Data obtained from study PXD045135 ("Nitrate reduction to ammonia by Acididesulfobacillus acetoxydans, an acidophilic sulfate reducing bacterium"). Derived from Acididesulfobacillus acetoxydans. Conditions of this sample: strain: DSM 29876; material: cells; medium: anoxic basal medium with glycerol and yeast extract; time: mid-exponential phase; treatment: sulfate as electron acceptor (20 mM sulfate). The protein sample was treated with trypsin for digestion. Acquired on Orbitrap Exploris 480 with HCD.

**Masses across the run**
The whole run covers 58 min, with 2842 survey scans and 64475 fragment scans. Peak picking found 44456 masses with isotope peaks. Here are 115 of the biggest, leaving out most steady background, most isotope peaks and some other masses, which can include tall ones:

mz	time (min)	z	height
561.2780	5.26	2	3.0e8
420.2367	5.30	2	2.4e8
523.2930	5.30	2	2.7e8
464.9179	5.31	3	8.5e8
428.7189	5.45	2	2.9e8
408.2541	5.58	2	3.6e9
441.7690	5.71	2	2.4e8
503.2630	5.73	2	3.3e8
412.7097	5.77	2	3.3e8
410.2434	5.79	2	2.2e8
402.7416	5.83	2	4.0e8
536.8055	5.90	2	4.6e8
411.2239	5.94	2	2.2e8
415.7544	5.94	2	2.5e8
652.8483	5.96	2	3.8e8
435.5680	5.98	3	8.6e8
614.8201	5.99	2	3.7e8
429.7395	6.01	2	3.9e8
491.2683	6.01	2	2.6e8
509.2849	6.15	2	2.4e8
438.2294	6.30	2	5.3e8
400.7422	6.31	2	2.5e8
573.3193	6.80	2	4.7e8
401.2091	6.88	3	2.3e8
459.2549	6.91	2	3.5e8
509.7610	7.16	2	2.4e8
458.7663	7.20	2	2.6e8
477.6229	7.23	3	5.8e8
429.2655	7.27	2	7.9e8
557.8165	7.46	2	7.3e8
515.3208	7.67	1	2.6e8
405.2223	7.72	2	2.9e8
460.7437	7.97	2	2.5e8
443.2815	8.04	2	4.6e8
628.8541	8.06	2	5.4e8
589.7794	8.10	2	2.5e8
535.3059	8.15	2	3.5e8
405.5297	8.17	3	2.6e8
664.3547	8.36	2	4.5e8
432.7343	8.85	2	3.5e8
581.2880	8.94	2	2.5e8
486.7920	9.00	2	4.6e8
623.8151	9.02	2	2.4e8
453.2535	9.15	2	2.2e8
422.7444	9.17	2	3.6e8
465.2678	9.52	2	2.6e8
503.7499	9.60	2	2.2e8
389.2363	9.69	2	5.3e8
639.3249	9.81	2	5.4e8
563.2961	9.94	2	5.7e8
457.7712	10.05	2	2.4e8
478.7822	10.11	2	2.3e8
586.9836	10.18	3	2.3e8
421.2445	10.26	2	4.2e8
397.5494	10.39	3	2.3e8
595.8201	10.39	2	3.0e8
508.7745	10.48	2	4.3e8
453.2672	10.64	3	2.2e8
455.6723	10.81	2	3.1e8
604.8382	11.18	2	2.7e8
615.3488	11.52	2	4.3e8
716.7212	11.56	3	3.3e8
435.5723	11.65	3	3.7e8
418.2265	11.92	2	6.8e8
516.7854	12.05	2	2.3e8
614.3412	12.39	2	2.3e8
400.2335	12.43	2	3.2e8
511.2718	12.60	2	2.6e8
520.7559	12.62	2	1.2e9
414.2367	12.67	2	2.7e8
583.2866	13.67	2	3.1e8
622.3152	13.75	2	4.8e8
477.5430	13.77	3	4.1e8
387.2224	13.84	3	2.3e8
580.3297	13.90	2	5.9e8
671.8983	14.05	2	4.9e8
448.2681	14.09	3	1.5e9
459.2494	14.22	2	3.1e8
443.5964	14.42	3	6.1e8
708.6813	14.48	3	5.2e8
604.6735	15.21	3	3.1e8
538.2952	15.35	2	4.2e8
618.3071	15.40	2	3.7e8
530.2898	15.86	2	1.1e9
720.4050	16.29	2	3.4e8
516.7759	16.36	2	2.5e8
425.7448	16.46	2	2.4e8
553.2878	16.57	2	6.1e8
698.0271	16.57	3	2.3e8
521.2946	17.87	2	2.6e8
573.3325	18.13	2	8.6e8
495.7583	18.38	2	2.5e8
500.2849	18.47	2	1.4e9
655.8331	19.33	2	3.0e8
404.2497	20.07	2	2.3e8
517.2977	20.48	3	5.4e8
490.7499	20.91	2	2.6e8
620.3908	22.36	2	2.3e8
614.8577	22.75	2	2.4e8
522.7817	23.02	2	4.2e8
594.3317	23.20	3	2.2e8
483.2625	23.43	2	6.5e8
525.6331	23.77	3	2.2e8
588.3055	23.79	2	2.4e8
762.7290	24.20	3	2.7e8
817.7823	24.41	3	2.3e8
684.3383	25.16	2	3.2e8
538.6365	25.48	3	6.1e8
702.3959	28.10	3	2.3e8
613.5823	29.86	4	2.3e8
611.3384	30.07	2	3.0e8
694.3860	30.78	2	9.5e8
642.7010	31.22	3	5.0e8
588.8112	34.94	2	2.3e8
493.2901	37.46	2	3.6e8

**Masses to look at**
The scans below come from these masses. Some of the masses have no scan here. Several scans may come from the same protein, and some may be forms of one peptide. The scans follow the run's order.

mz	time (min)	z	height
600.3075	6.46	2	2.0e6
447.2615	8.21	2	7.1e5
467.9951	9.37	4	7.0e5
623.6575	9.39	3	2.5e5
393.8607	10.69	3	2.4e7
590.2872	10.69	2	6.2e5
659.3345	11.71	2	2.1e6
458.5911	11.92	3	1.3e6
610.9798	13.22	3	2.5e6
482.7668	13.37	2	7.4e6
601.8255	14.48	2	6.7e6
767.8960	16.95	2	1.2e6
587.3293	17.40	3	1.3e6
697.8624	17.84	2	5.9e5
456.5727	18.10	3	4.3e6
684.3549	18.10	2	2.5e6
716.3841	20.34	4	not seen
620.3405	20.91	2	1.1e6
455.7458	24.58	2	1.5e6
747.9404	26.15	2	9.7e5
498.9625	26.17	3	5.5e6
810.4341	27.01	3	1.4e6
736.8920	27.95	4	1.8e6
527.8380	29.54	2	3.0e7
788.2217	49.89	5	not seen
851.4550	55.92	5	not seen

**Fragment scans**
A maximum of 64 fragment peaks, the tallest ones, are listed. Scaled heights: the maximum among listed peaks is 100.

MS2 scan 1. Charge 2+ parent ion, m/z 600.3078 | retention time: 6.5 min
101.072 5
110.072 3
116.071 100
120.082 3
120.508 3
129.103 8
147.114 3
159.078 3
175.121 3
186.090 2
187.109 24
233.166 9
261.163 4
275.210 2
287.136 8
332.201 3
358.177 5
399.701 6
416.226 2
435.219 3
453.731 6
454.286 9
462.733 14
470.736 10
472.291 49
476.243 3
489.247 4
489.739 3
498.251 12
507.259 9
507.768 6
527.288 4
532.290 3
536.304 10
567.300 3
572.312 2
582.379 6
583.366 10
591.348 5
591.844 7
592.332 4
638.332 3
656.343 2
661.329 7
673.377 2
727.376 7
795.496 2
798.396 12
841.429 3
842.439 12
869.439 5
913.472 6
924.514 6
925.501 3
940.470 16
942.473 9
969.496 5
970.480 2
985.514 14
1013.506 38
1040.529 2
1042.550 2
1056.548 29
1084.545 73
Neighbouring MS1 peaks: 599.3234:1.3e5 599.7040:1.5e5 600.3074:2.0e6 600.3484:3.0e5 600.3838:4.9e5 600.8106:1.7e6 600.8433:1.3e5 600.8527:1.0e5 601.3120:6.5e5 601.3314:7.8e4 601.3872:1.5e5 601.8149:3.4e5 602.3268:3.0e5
Possible sequences:
1. TGQAPRETTAAP	confident
Source protein: Xanthine and CO dehydrogenases maturation factor, XdhC/CoxF (DEACI_2474, A0A8S0Y391)
Identified fragments: 116.071 = y1, 1084.545 = b11, 1013.506 = b10, 1056.548 = a11, 187.109 = y2, 985.514 = a10, 462.733 = b9-H2O 2+, 498.251 = b10-H2O 2+, 842.439 = y8, 507.259 = b10 2+, 942.473 = b9, 287.136 = b3, 727.376 = y7-H2O, 913.472 = y9, 101.072 = imm Q, 358.177 = b4, 841.429 = b8, 159.078 = b2, 656.343 = internal-PRETTA, 186.090 = internal-GQ

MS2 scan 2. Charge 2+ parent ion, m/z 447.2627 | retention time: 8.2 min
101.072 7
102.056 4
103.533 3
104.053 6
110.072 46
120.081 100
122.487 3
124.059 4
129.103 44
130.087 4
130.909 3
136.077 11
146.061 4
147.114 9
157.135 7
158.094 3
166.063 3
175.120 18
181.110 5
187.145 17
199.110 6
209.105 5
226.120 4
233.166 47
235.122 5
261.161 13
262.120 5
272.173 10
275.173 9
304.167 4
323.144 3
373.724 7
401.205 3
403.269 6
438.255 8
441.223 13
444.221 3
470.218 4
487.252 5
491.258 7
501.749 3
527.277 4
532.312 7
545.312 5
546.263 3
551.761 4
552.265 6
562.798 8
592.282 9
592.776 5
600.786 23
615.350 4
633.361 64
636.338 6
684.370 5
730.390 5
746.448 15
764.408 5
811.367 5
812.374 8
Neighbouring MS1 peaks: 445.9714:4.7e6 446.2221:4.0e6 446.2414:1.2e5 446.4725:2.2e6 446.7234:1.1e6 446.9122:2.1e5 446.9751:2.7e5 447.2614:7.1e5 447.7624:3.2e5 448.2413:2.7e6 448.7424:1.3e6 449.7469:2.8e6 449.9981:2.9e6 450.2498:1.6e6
Possible sequences:
1. FLTEKGAK	confident
Source protein: Pyruvate kinase (DEACI_3679, A0A8S0XCV2)
Identified fragments: 120.081 = imm F, 633.361 = y6, 233.166 = a2, 129.103 = y1-H2O, 746.448 = y7, 261.161 = b2, 147.114 = y1, 275.173 = y3, 438.255 = precursor-H2O 2+, 491.258 = b4, 373.724 = y7 2+, 532.312 = y5, 403.269 = y4, 102.056 = imm E, 130.087 = y1-NH3, 615.350 = y6-H2O

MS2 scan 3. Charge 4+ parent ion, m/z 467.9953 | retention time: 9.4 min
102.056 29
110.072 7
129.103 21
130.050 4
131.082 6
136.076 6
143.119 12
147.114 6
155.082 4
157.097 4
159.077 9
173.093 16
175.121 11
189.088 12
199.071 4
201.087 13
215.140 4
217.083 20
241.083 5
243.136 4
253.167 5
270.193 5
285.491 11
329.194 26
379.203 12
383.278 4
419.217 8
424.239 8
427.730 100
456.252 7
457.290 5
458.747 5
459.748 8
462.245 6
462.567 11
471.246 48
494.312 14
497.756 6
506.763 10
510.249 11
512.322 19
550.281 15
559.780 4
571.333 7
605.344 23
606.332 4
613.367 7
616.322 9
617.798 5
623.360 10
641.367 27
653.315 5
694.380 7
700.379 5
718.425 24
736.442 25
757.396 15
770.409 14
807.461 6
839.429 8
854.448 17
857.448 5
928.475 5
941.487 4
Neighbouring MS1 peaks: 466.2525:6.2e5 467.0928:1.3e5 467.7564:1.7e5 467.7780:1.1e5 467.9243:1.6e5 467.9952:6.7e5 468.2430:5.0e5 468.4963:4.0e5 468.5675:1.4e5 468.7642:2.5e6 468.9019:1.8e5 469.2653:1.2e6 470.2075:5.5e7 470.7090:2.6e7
Possible sequences:
1. LRLEEESASPGENKPGR	confident
Source protein: Alpha-methylacyl-CoA racemase (DEACI_1947, A0A8S0VWW0)
Identified fragments: 427.730 = y8 2+, 471.246 = y9 2+, 102.056 = imm E, 641.367 = b5, 329.194 = y3, 217.083 = internal-ES, 512.322 = b4, 854.448 = y8, 550.281 = y11 2+, 757.396 = y7, 494.312 = b4-H2O, 770.409 = b6, 189.088 = internal-ES-CO, 379.203 = y7 2+, 175.121 = y1, 285.491 = y8 3+, 623.360 = b5-H2O, 506.763 = y10 2+, 159.077 = internal-SA, 839.429 = b7-H2O, 419.217 = y8-NH3 2+, 613.367 = a5, 571.333 = y5, 462.245 = y9-H2O 2+, 497.756 = y10-H2O 2+, 131.082 = internal-SA-CO, 270.193 = b2, 857.448 = b7, 253.167 = b2-NH3, 457.290 = y4, 700.379 = y6, 928.475 = b8, 155.082 = internal-PG, 941.487 = y9, 243.136 = internal-LE, 215.140 = internal-LE-CO, 199.071 = internal-ES-H2O, 383.278 = b3

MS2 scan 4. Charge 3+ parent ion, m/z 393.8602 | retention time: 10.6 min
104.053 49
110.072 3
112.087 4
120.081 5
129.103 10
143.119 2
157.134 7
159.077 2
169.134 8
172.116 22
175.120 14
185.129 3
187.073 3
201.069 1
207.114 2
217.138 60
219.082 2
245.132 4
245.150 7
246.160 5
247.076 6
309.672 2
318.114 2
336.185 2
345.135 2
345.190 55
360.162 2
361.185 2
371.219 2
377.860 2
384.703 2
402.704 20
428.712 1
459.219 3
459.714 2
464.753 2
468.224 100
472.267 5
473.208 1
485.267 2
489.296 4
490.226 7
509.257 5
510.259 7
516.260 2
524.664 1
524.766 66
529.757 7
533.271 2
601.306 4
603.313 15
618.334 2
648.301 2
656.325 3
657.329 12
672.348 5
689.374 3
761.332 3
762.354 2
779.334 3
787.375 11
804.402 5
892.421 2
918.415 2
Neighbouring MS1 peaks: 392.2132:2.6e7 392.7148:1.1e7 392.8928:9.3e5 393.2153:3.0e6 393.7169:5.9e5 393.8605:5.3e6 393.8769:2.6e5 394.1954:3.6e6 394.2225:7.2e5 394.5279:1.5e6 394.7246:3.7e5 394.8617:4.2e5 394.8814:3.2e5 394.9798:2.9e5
Possible sequences:
1. MLMDAETGRR	confident
Source protein: Cyclic pyranopterin phosphate synthase (DEACI_0403, A0A8S0XAG3)
Identified fragments: 468.224 = y8 2+, 524.766 = y9 2+, 217.138 = a2, 345.190 = y6 2+, 104.053 = imm M, 402.704 = y7 2+, 175.120 = y1, 787.375 = y7-NH3, 245.150 = y4 2+, 247.076 = internal-MD, 472.267 = y4-NH3, 672.348 = y6-NH3, 804.402 = y7, 112.087 = imm R-NH3, 489.296 = y4, 245.132 = b2, 601.306 = y5-NH3, 689.374 = y6, 459.219 = y8-H2O 2+, 187.073 = internal-DA, 459.714 = y8-NH3 2+, 219.082 = internal-MD-CO, 371.219 = y3-NH3, 309.672 = y5 2+, 360.162 = internal-LMD, 618.334 = y5, 318.114 = internal-MDA, 336.185 = y6-H2O 2+, 918.415 = y8-NH3, 159.077 = internal-TG

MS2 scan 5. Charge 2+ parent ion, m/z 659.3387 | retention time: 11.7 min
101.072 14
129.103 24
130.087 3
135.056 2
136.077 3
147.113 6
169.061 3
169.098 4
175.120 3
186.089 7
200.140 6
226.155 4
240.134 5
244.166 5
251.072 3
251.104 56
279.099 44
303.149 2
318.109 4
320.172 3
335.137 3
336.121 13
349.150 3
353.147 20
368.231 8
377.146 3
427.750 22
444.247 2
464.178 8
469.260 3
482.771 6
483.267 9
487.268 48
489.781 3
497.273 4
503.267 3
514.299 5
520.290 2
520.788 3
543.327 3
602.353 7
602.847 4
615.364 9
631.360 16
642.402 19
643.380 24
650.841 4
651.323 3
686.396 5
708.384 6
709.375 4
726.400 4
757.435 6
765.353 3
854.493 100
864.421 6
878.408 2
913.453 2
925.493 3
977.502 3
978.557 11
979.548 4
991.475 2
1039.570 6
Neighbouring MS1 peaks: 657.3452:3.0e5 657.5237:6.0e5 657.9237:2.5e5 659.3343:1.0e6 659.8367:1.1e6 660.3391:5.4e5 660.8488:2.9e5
Possible sequences:
1. DYGQPAAKPGWK	confident
Source protein: Glutamate racemase (murI, A0A8S0XA50)
Identified fragments: 854.493 = y8, 251.104 = a2, 487.268 = y4, 279.099 = b2, 129.103 = y1-H2O, 427.750 = y8 2+, 101.072 = imm Q, 336.121 = b3, 483.267 = y9-NH3 2+, 615.364 = y5, 464.178 = b4, 368.231 = internal-PAAK, 186.089 = internal-GQ, 200.140 = internal-AK, 757.435 = y7, 147.113 = y1, 1039.570 = y10, 240.134 = internal-PAA, 686.396 = y6, 226.155 = internal-KP, 318.109 = b3-H2O, 169.098 = internal-PA, 469.260 = y4-H2O, 130.087 = y1-NH3, 349.150 = internal-YGQ, 136.077 = imm Y, 520.290 = y10 2+

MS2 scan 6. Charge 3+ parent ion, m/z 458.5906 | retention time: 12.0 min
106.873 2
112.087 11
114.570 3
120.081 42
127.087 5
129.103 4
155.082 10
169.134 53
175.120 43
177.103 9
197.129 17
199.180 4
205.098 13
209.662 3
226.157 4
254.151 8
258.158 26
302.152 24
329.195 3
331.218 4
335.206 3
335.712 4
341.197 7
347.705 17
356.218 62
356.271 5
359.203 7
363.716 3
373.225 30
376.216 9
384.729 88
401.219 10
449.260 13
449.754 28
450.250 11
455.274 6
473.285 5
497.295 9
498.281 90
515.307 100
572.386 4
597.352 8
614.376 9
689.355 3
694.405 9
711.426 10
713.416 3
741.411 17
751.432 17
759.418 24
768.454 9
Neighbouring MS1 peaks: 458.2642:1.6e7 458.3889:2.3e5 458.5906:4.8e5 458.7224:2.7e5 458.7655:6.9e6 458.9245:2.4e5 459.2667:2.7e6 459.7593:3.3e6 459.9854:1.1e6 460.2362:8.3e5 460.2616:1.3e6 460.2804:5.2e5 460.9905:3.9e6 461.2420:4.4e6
Possible sequences: not identified

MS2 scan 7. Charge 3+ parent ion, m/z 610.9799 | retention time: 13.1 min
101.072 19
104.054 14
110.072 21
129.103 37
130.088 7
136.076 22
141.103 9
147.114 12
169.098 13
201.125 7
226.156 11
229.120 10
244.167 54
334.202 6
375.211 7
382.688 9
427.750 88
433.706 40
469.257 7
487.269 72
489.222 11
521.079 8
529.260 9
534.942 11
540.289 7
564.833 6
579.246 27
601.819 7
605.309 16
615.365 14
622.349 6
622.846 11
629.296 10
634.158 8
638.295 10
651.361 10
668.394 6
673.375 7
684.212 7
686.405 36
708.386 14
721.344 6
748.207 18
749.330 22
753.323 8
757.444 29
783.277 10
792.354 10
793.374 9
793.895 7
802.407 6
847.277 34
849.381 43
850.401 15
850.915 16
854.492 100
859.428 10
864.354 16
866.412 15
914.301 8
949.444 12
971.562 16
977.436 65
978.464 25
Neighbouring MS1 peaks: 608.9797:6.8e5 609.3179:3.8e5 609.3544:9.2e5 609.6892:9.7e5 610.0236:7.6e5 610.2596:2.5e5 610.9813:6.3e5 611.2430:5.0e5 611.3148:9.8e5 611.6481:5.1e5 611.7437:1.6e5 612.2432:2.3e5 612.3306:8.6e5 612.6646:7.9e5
Compared with scan 5, this peptide measures about 513.26 Da heavier. The peaks in common include that scan's y1, y4, y5, y6, y7, y8 and y8 2+. Moved by the same mass: scan 5's b2 to 792.354 (b6 here), b3 to 849.381 (b7 here), b4 to 977.436 (b8 here).
Possible sequences:
1. LDERDYGQPAAKPGWK	confident
Source protein: Glutamate racemase (murI, A0A8S0XA50)
Identified fragments: 854.492 = y8, 427.750 = y8 2+, 487.269 = y4, 977.436 = b8, 849.381 = b7, 129.103 = y1-H2O, 686.405 = y6, 757.444 = y7, 136.076 = imm Y, 101.072 = imm Q, 605.309 = precursor-NH3 3+, 850.915 = y15-NH3 2+, 615.365 = y5, 169.098 = internal-PA, 147.114 = y1, 949.444 = a8, 489.222 = b8 2+, 226.156 = internal-KP, 534.942 = y14 3+, 229.120 = b2, 792.354 = b6, 859.428 = y15 2+, 629.296 = b5, 141.103 = internal-PA-CO, 130.088 = y1-NH3, 469.257 = y4-H2O, 201.125 = a2, 601.819 = y11 2+

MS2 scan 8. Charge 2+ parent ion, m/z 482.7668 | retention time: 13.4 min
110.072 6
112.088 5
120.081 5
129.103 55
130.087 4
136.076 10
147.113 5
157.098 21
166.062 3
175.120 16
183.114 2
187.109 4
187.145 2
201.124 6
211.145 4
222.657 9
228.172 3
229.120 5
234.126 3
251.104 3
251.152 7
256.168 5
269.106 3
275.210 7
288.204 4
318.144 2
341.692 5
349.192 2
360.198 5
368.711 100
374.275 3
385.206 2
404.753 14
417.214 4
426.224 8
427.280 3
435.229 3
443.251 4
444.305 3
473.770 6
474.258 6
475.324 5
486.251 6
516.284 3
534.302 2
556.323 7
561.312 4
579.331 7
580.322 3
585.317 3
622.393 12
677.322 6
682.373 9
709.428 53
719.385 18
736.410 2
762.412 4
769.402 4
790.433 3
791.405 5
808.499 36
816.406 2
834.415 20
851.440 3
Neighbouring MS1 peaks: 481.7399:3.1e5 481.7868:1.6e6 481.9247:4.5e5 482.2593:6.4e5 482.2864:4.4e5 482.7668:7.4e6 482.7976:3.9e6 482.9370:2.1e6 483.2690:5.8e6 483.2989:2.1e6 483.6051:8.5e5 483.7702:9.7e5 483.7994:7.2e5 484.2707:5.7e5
Possible sequences:
1. LDYERLR	probable
Source protein: D-tagatose-1,6-bisphosphate aldolase subunit GatY (DEACI_0378, A0A8S0WVP0)
Identified fragments: 368.711 = y5 2+, 834.415 = y6-NH3, 719.385 = y5-NH3, 175.120 = y1, 136.076 = imm Y, 426.224 = y6 2+, 556.323 = y4-NH3, 677.322 = b5, 474.258 = precursor-NH3 2+, 201.124 = a2, 229.120 = b2, 112.088 = imm R-NH3, 360.198 = y5-NH3 2+, 417.214 = y6-H2O 2+, 288.204 = y2, 851.440 = y6, 427.280 = y3-NH3, 444.305 = y3, 736.410 = y5
Another precursor seems to contribute: GVVSFTVKK/2 at m/z 482.80, with 147.113 = y1, 157.098 = b2, 256.168 = b3, 275.210 = y2, 374.275 = y3, 475.324 = y4, 622.393 = y5, 709.428 = y6, 808.499 = y7

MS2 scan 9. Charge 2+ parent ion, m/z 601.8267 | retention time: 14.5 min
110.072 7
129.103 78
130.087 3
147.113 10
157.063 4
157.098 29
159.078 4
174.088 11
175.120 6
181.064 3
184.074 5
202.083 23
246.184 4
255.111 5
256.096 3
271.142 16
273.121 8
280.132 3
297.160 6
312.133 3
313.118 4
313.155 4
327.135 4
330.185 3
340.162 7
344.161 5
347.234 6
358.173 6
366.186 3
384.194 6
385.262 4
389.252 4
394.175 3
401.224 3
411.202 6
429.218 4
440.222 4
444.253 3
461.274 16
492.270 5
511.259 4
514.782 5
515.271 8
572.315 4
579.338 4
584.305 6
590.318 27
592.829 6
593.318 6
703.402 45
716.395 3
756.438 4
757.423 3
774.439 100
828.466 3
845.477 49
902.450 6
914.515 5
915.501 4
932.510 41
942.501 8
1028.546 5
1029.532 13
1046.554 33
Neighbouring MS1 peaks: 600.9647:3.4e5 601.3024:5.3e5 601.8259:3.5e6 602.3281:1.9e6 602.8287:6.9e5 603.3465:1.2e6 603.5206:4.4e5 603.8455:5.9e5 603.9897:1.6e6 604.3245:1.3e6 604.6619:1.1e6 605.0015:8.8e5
Possible sequences:
1. GVNSAALENTVK	confident
Source protein: Oxidoreductase domain protein (DEACI_0761, A0A8S0WW90)
Identified fragments: 774.439 = y7, 129.103 = a2, 845.477 = y8, 703.402 = y6, 932.510 = y9, 1046.554 = y10, 157.098 = b2, 590.318 = y5, 202.083 = internal-NS, 461.274 = y4, 271.142 = b3, 1029.532 = y10-NH3, 174.088 = internal-NS-CO, 147.113 = y1, 515.271 = y10-NH3 2+, 273.121 = internal-NSA, 340.162 = b4-H2O, 411.202 = b5-H2O, 358.173 = b4, 347.234 = y3, 593.318 = precursor-NH3 2+, 344.161 = internal-NSAA, 184.074 = internal-NS-H2O, 1028.546 = y10-H2O, 255.111 = internal-NSA-H2O, 159.078 = internal-SA, 246.184 = y2, 130.087 = y1-NH3

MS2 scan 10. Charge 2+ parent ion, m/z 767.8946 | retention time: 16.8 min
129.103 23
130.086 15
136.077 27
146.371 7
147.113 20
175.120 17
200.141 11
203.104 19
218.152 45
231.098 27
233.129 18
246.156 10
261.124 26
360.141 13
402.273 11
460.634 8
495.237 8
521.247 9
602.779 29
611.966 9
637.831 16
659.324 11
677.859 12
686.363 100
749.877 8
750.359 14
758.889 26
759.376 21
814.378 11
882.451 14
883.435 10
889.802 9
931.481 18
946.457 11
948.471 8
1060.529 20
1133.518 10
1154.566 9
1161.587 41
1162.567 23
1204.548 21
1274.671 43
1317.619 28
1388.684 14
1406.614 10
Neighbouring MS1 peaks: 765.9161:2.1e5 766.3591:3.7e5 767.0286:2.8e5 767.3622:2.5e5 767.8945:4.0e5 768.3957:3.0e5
Possible sequences:
1. YPLTEEERDAIAK	confident
Source protein: DUF4446 family protein (DEACI_0440, A0A8S0WVR8)
Identified fragments: 686.363 = y12 2+, 218.152 = y2, 1274.671 = y11, 1161.587 = y10, 602.779 = b10 2+, 1317.619 = b11, 136.077 = imm Y, 231.098 = internal-TE, 758.889 = precursor-H2O 2+, 261.124 = b2, 129.103 = y1-H2O, 759.376 = precursor-NH3 2+, 1204.548 = b10, 1060.529 = y9, 147.113 = y1, 203.104 = internal-TE-CO, 233.129 = a2, 931.481 = y8, 637.831 = y11 2+, 130.086 = y1-NH3, 1388.684 = b12, 360.141 = internal-TEE, 677.859 = y12-NH3 2+, 659.324 = b11 2+, 200.141 = y2-H2O, 402.273 = y4, 1133.518 = b9

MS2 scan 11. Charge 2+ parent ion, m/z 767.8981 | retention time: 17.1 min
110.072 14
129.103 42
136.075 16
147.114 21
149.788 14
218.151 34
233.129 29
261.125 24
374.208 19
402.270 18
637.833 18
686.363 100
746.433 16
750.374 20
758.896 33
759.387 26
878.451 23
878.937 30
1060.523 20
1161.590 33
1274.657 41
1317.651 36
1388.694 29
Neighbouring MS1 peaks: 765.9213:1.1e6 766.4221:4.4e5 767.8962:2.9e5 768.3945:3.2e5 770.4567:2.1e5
The same precursor as scan 10 and at about the same time. Recurring here: scan 10's y1, y2, y4, y9, y10, y11, y11 2+ and y12 2+.
Possible sequences:
1. YPLTEEERDAIAK	confident
Source protein: DUF4446 family protein (DEACI_0440, A0A8S0WVR8)
Identified fragments: 686.363 = y12 2+, 129.103 = y1-H2O, 1274.657 = y11, 1317.651 = b11, 218.151 = y2, 758.896 = precursor-H2O 2+, 1161.590 = y10, 233.129 = a2, 1388.694 = b12, 759.387 = precursor-NH3 2+, 261.125 = b2, 147.114 = y1, 1060.523 = y9, 374.208 = b3, 637.833 = y11 2+, 402.270 = y4, 136.075 = imm Y

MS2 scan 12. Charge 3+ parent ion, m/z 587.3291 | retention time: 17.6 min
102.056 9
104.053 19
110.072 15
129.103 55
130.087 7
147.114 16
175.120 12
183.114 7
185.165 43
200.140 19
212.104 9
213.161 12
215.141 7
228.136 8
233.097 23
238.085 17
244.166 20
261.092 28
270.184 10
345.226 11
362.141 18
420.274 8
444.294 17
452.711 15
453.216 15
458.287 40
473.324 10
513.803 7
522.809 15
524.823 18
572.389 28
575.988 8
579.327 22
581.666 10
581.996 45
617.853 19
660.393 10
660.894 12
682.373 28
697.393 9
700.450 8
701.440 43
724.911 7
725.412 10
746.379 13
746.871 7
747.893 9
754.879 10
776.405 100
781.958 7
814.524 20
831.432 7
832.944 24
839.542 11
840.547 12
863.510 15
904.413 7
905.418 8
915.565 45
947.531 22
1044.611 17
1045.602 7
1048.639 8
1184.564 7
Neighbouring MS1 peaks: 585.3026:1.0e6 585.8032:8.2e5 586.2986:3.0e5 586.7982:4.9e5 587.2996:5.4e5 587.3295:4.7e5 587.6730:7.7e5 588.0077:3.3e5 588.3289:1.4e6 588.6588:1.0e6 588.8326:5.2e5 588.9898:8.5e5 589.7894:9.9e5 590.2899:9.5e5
Possible sequences: not identified

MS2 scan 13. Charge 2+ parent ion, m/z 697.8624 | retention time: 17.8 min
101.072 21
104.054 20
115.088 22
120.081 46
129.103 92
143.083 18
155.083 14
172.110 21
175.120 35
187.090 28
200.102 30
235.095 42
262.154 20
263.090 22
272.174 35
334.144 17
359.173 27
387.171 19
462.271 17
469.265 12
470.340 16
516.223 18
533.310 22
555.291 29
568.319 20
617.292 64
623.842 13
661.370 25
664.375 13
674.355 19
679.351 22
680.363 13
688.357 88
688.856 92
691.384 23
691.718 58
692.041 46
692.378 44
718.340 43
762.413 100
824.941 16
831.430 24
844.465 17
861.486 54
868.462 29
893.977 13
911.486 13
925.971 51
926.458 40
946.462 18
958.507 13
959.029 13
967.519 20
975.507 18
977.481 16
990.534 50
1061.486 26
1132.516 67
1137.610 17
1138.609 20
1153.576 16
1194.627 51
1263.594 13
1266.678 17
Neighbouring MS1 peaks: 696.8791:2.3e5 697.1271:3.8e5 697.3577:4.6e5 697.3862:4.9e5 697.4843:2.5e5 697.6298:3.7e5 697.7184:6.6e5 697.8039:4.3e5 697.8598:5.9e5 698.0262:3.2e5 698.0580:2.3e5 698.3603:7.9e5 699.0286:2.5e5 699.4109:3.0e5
Possible sequences:
1. QAGFEVTQATVSR selected as M+1	probable
Source protein: Arginine repressor (argR, A0A8S0W3Y6)
Identified fragments: 762.413 = y7, 688.856 = precursor-NH3 2+, 688.357 = precursor-H2O 2+, 861.486 = y8, 1194.627 = y11, 990.534 = y9, 120.081 = imm F, 175.120 = y1, 200.102 = b2, 661.370 = y6, 533.310 = y5, 172.110 = a2, 101.072 = a1, 1138.609 = y10 13C, 262.154 = y2, 387.171 = b4-NH3, 516.223 = b5-NH3, 844.465 = y8-NH3, 334.144 = internal-GFE, 462.271 = y4, 1137.610 = y10
Another precursor seems to contribute: MMADDLTPEESR/2 at m/z 697.81, with 263.090 = b2, 617.292 = y5, 718.340 = y6, 831.430 = y7, 946.462 = y8, 1061.486 = y9, 1132.516 = y10

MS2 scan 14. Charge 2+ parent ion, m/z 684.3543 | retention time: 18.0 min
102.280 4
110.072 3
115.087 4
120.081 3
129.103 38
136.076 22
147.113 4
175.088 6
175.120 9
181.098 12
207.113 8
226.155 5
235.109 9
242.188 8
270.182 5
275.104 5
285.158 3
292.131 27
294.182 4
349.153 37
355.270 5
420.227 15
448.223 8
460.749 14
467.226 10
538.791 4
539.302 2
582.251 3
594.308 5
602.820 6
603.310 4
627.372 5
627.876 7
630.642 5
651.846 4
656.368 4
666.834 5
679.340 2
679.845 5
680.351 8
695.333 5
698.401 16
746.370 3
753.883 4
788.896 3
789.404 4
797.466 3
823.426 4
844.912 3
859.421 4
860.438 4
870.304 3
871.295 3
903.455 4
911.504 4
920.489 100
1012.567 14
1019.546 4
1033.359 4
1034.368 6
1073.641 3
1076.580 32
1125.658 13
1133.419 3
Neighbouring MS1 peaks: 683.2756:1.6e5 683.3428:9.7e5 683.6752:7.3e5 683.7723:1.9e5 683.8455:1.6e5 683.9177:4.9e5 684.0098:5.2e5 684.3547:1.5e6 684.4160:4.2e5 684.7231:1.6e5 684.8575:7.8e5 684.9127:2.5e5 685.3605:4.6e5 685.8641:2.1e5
Possible sequences:
1. YQGVPKLDYER	confident
Source protein: D-tagatose-1,6-bisphosphate aldolase subunit GatY (DEACI_0378, A0A8S0WVP0)
Identified fragments: 920.489 = y7, 349.153 = b3, 1076.580 = y9, 292.131 = b2, 136.076 = imm Y, 420.227 = a4, 460.749 = y7 2+, 467.226 = y3, 175.120 = y1, 242.188 = internal-KL, 448.223 = b4, 602.820 = y10 2+, 695.333 = y5, 226.155 = internal-PK, 275.104 = b2-NH3, 594.308 = y10-NH3 2+, 1019.546 = y8, 538.791 = y9 2+, 823.426 = y6, 903.455 = y7-NH3, 582.251 = y4, 285.158 = internal-QGV, 746.370 = internal-PKLDYE

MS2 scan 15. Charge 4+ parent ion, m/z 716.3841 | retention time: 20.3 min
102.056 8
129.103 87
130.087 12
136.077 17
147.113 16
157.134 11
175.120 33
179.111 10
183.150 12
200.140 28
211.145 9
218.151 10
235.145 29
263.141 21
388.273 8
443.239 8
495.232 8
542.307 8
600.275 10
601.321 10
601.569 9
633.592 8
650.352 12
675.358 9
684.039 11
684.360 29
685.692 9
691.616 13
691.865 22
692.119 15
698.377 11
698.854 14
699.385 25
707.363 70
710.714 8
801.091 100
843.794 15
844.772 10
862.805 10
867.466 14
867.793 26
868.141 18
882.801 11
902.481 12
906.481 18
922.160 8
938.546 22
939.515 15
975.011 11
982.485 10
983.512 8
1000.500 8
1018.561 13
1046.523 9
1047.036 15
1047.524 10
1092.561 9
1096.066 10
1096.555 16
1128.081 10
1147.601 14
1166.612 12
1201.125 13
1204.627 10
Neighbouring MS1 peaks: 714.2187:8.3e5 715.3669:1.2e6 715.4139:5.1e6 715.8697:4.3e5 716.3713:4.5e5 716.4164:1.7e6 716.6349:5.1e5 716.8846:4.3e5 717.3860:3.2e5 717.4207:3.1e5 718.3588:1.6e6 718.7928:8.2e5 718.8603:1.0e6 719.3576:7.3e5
Possible sequences:
1. VYAKPLVQGESRYPLTEEERDAIAK	probable
Source protein: DUF4446 family protein (DEACI_0440, A0A8S0WVR8)
Identified fragments: 801.091 = y21 3+, 129.103 = y1-H2O, 235.145 = a2, 200.140 = y2-H2O, 867.793 = y23 3+ 13C, 691.865 = y24 4+ 13C, 938.546 = b9-H2O, 263.141 = b2, 136.077 = imm Y, 147.113 = y1, 843.794 = y22 3+, 692.119 = y24 4+ 13C2, 867.466 = y23 3+, 691.616 = y24 4+, 1201.125 = y21 2+, 130.087 = y1-NH3, 1096.066 = y19 2+, 844.772 = b22 3+, 982.485 = y17 2+, 218.151 = y2, 1046.523 = y18 2+, 102.056 = imm E, 542.307 = b5-NH3

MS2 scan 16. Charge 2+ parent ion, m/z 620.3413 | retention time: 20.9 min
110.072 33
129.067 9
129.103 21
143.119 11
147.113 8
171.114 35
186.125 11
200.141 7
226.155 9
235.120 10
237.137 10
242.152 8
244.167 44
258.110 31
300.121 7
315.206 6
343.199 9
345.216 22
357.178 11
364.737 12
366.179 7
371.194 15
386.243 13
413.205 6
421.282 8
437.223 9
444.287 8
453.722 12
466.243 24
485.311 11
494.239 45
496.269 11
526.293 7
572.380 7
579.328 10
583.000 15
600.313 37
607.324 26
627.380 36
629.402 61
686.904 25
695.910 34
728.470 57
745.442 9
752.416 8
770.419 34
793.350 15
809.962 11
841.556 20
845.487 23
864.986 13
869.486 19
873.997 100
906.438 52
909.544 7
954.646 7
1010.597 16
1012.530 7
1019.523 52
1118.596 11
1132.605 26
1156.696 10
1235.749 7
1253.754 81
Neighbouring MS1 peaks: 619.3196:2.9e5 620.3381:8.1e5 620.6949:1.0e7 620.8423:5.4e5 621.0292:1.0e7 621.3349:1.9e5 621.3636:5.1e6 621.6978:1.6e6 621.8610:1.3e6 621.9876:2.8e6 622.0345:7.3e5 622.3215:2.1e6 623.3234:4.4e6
Possible sequences:
1. AGEIVGIPGAAER	probable
Source protein: Multimeric flavodoxin WrbA (DEACI_2488, A0A8S0W8F9)
Identified fragments: 600.313 = y6, 770.419 = y8, 258.110 = b3, 869.486 = y9, 371.194 = b4, 129.067 = b2, 343.199 = a4
Another precursor seems to contribute: IGAEVHPSDILVGKVTPK/3 at m/z 620.70, with 147.113 = y1, 171.114 = b2, 242.152 = b3, 244.167 = y2, 345.216 = y3, 444.287 = y4, 572.380 = y5, 607.324 = b6, 629.402 = y6, 728.470 = y7, 841.556 = y8, 906.438 = b9, 1019.523 = b10, 1132.605 = b11, 1156.696 = y11, 1253.754 = y12

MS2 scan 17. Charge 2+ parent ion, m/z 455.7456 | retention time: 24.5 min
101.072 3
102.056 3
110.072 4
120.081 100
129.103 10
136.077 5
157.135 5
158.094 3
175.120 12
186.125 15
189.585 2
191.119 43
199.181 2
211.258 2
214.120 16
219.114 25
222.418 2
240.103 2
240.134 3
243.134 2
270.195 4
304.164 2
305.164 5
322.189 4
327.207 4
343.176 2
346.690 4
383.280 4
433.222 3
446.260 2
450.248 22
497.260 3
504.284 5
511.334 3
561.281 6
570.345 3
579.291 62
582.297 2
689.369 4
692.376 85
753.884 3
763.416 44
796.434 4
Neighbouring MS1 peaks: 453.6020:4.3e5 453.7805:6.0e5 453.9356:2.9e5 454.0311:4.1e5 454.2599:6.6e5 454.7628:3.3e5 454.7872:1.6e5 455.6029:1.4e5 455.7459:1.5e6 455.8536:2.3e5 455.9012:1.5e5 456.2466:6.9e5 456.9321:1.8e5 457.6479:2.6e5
Possible sequences:
1. FAIEQFR	confident
Source protein: Glycerol-3-phosphate responsive antiterminator (DEACI_1300, A0A8S0XVW6)
Identified fragments: 120.081 = imm F, 692.376 = y5, 579.291 = y4, 763.416 = y6, 191.119 = a2, 219.114 = b2, 450.248 = y3, 175.120 = y1, 561.281 = y4-H2O, 305.164 = y2-NH3, 322.189 = y2, 346.690 = y5 2+, 101.072 = imm Q, 102.056 = imm E, 158.094 = y1-NH3, 433.222 = y3-NH3, 243.134 = internal-IE

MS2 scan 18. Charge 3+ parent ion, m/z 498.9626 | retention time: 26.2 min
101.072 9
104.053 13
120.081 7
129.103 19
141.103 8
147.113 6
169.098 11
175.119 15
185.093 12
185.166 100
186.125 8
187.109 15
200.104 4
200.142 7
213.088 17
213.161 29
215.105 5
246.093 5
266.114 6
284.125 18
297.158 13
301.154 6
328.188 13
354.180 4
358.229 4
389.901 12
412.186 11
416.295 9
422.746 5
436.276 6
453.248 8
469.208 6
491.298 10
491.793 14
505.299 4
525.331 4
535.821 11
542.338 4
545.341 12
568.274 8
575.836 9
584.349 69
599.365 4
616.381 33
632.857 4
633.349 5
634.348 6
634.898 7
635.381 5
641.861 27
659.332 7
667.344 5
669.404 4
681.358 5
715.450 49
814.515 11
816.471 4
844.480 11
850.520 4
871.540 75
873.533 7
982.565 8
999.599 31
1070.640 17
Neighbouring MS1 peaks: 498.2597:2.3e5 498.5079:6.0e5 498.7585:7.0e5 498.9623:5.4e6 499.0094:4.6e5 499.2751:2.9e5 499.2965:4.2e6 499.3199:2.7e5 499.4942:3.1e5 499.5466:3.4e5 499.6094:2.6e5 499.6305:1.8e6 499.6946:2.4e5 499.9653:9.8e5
Possible sequences:
1. LVDPAQGVVAELKR	confident
Source protein: Glutamate racemase (murI, A0A8S0XA50)
Identified fragments: 185.166 = a2, 871.540 = y8, 584.349 = y11 2+, 715.450 = y6, 616.381 = y5, 999.599 = y9, 213.161 = b2, 641.861 = y12 2+, 284.125 = internal-DPA, 213.088 = internal-DP, 1070.640 = y10, 175.119 = y1, 187.109 = internal-VD-CO, 491.793 = y9-NH3 2+, 297.158 = internal-PAQ, 328.188 = b3, 389.901 = y11 3+, 545.341 = y4, 185.093 = internal-DP-CO, 535.821 = y10 2+, 814.515 = y7, 169.098 = internal-PA, 412.186 = internal-DPAQ, 491.298 = y9-H2O 2+, 101.072 = imm Q, 575.836 = y11-NH3 2+, 416.295 = y3, 982.565 = y9-NH3, 141.103 = internal-PA-CO, 453.248 = internal-PAQGV, 200.142 = y3-NH3 2+, 436.276 = y8 2+, 633.349 = y12-NH3 2+, 681.358 = b7, 215.105 = internal-VD, 358.229 = y6 2+, 200.104 = internal-AQ, 354.180 = internal-PAQG, 632.857 = y12-H2O 2+

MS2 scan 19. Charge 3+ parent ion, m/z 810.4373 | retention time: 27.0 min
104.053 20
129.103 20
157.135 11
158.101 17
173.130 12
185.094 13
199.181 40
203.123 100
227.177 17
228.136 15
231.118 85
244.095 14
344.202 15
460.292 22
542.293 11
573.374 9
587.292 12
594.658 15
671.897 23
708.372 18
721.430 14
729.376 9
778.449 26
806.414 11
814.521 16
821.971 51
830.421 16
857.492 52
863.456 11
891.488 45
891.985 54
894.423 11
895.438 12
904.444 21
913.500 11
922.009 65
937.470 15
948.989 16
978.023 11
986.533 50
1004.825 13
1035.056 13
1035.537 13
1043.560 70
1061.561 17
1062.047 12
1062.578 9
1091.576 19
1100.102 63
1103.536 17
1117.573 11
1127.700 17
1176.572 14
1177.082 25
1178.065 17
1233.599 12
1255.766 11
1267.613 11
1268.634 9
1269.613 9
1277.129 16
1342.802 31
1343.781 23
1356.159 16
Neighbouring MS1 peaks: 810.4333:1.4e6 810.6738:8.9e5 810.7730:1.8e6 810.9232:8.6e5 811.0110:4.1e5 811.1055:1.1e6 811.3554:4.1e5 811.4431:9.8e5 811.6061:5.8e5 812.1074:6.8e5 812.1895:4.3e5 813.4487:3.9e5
Possible sequences:
1. MVLNEEASNVSQGQKQLLTIAR	confident
Source protein: ABC transporter (DEACI_0864, A0A8S0WEK1)
Identified fragments: 203.123 = a2, 231.118 = b2, 1043.560 = y19 2+, 922.009 = y17 2+, 1100.102 = y20 2+, 857.492 = y16 2+, 821.971 = y15 2+, 986.533 = y18 2+, 199.181 = internal-LL-CO, 1342.802 = y12, 778.449 = y14 2+, 671.897 = y12 2+, 460.292 = y4, 104.053 = imm M, 1091.576 = y20-NH3 2+, 227.177 = internal-LL, 1127.700 = y10, 814.521 = y7, 344.202 = b3, 228.136 = internal-LN, 244.095 = internal-NE, 721.430 = y13 2+, 1035.056 = y19-NH3 2+, 587.292 = b5, 978.023 = y18-NH3 2+, 913.500 = y17-NH3 2+, 1255.766 = y11, 573.374 = y5

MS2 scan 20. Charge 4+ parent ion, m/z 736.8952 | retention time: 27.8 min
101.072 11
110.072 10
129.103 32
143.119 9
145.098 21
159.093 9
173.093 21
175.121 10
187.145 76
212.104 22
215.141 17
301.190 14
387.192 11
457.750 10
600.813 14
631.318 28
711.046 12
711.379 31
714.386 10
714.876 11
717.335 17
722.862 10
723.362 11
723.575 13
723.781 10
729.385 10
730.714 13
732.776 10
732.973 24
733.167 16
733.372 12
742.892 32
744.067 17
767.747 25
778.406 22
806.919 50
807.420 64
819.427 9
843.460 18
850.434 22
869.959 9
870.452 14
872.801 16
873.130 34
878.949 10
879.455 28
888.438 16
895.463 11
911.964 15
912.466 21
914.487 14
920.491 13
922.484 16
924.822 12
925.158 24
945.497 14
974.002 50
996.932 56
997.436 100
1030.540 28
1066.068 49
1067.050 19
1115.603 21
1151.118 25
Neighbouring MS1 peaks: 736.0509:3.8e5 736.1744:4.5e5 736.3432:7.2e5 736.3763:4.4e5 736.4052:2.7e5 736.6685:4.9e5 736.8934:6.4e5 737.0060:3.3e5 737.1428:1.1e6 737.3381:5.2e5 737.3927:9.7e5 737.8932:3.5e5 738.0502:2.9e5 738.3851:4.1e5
Possible sequences:
1. ATGVDSLAVAIGTAHGRYQGVPKLDYER	probable
Source protein: D-tagatose-1,6-bisphosphate aldolase subunit GatY (DEACI_0378, A0A8S0WVP0)
Identified fragments: 974.002 = y17 2+, 1066.068 = y19 2+, 873.130 = y24 3+ 13C, 711.379 = b16 2+, 1030.540 = y18 2+, 1151.118 = y21 2+, 767.747 = y21 3+, 925.158 = y26 3+ 13C, 212.104 = b3-H2O, 850.434 = y14-H2O 2+, 1115.603 = y20 2+, 145.098 = a2, 173.093 = b2, 744.067 = y20 3+, 872.801 = y24 3+, 945.497 = y16 2+, 920.491 = y7, 924.822 = y26 3+, 711.046 = y19 3+, 387.192 = internal-DSLA, 101.072 = imm Q, 175.121 = y1, 110.072 = imm H

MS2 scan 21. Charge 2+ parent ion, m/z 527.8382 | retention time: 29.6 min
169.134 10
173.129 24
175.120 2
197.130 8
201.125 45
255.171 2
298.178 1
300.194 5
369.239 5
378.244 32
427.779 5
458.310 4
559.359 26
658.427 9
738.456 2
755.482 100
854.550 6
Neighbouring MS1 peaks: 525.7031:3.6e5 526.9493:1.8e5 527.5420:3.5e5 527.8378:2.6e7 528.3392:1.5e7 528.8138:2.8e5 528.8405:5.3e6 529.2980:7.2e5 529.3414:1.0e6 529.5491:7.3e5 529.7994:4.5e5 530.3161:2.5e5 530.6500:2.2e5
Possible sequences:
1. SLVPVTGLLR	confident
Source protein: D-tagatose-1,6-bisphosphate aldolase subunit GatY (DEACI_0378, A0A8S0WVP0)
Identified fragments: 755.482 = y7, 201.125 = b2, 378.244 = y7 2+, 559.359 = y5, 173.129 = a2, 169.134 = internal-VP-CO, 658.427 = y6, 197.130 = internal-VP, 854.550 = y8, 300.194 = b3, 427.779 = y8 2+, 369.239 = y7-H2O 2+, 458.310 = y4, 175.120 = y1, 738.456 = y7-NH3, 298.178 = internal-PVT

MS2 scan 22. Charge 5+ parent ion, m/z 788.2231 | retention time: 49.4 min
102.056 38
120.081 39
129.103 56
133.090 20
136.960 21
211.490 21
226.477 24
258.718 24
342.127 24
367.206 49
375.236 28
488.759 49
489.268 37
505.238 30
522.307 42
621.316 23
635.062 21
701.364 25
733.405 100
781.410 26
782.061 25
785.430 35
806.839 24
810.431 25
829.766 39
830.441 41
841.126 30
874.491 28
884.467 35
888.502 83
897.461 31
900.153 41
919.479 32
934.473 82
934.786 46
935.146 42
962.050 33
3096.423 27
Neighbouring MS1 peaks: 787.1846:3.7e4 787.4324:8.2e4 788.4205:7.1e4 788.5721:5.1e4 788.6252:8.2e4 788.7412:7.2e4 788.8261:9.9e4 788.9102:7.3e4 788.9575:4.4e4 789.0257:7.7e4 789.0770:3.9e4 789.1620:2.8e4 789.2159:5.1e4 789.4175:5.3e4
Possible sequences: unidentified

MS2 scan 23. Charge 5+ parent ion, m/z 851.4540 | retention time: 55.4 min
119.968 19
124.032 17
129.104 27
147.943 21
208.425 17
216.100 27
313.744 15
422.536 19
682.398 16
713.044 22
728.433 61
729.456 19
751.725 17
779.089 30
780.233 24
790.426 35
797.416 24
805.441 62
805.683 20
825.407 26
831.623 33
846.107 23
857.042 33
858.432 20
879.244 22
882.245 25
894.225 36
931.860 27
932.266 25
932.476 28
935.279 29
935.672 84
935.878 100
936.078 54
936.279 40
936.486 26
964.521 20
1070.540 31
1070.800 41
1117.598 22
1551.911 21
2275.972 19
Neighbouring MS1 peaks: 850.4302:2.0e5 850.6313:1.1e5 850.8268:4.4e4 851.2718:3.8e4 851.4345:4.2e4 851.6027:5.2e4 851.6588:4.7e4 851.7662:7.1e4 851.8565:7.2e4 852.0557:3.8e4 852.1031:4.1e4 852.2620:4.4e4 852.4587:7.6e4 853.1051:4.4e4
Possible sequences: unassigned

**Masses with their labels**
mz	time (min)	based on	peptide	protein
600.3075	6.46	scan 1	TGQAPRETTAAP	Xanthine and CO dehydrogenases maturation factor, XdhC/CoxF (A0A8S0Y391)
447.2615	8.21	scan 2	FLTEKGAK	Pyruvate kinase (A0A8S0XCV2)
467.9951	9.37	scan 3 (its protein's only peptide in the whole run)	LRLEEESASPGENKPGR	Alpha-methylacyl-CoA racemase (A0A8S0VWW0) (rests on one peptide)
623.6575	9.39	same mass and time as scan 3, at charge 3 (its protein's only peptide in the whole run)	LRLEEESASPGENKPGR	Alpha-methylacyl-CoA racemase (A0A8S0VWW0) (rests on one peptide)
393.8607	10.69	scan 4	MLMDAETGRR	Cyclic pyranopterin phosphate synthase (A0A8S0XAG3)
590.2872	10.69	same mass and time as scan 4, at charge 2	MLMDAETGRR	Cyclic pyranopterin phosphate synthase (A0A8S0XAG3)
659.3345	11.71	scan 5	DYGQPAAKPGWK	murI
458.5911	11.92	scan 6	no label	-
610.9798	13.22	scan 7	LDERDYGQPAAKPGWK	murI
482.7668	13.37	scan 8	LDYERLR	D-tagatose-1,6-bisphosphate aldolase subunit GatY (A0A8S0WVP0)
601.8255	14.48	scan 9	GVNSAALENTVK	Oxidoreductase domain protein (A0A8S0WW90)
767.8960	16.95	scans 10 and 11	YPLTEEERDAIAK	DUF4446 family protein (A0A8S0WVR8)
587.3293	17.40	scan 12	no label	-
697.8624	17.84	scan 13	QAGFEVTQATVSR selected as M+1	argR
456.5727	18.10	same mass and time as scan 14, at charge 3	YQGVPKLDYER	D-tagatose-1,6-bisphosphate aldolase subunit GatY (A0A8S0WVP0)
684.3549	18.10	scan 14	YQGVPKLDYER	D-tagatose-1,6-bisphosphate aldolase subunit GatY (A0A8S0WVP0)
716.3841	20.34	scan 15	VYAKPLVQGESRYPLTEEERDAIAK	DUF4446 family protein (A0A8S0WVR8)
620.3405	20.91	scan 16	AGEIVGIPGAAER	Multimeric flavodoxin WrbA (A0A8S0W8F9)
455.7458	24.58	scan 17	FAIEQFR	Glycerol-3-phosphate responsive antiterminator (A0A8S0XVW6)
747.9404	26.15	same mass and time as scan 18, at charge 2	LVDPAQGVVAELKR	murI
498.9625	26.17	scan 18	LVDPAQGVVAELKR	murI
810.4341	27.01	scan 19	MVLNEEASNVSQGQKQLLTIAR	ABC transporter (A0A8S0WEK1)
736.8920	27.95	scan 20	ATGVDSLAVAIGTAHGRYQGVPKLDYER	D-tagatose-1,6-bisphosphate aldolase subunit GatY (A0A8S0WVP0)
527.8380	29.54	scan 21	SLVPVTGLLR	D-tagatose-1,6-bisphosphate aldolase subunit GatY (A0A8S0WVP0)
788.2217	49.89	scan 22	no label	-
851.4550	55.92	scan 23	no label	-

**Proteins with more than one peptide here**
- Scans 5, 7 and 18: 3 peptides of Glutamate racemase (murI, A0A8S0XA50). These scans cover residues 227-240 and 245-260 of its 294 residues.
- Scans 8, 14, 20 and 21: 4 peptides of D-tagatose-1,6-bisphosphate aldolase subunit GatY (DEACI_0378, A0A8S0WVP0). These scans cover residues 2-11 and 166-195 of its 291 residues.
- Scans 10, 11 and 15: 2 peptides of DUF4446 family protein (DEACI_0440, A0A8S0WVR8). These scans cover residues 136-160 of its 167 residues.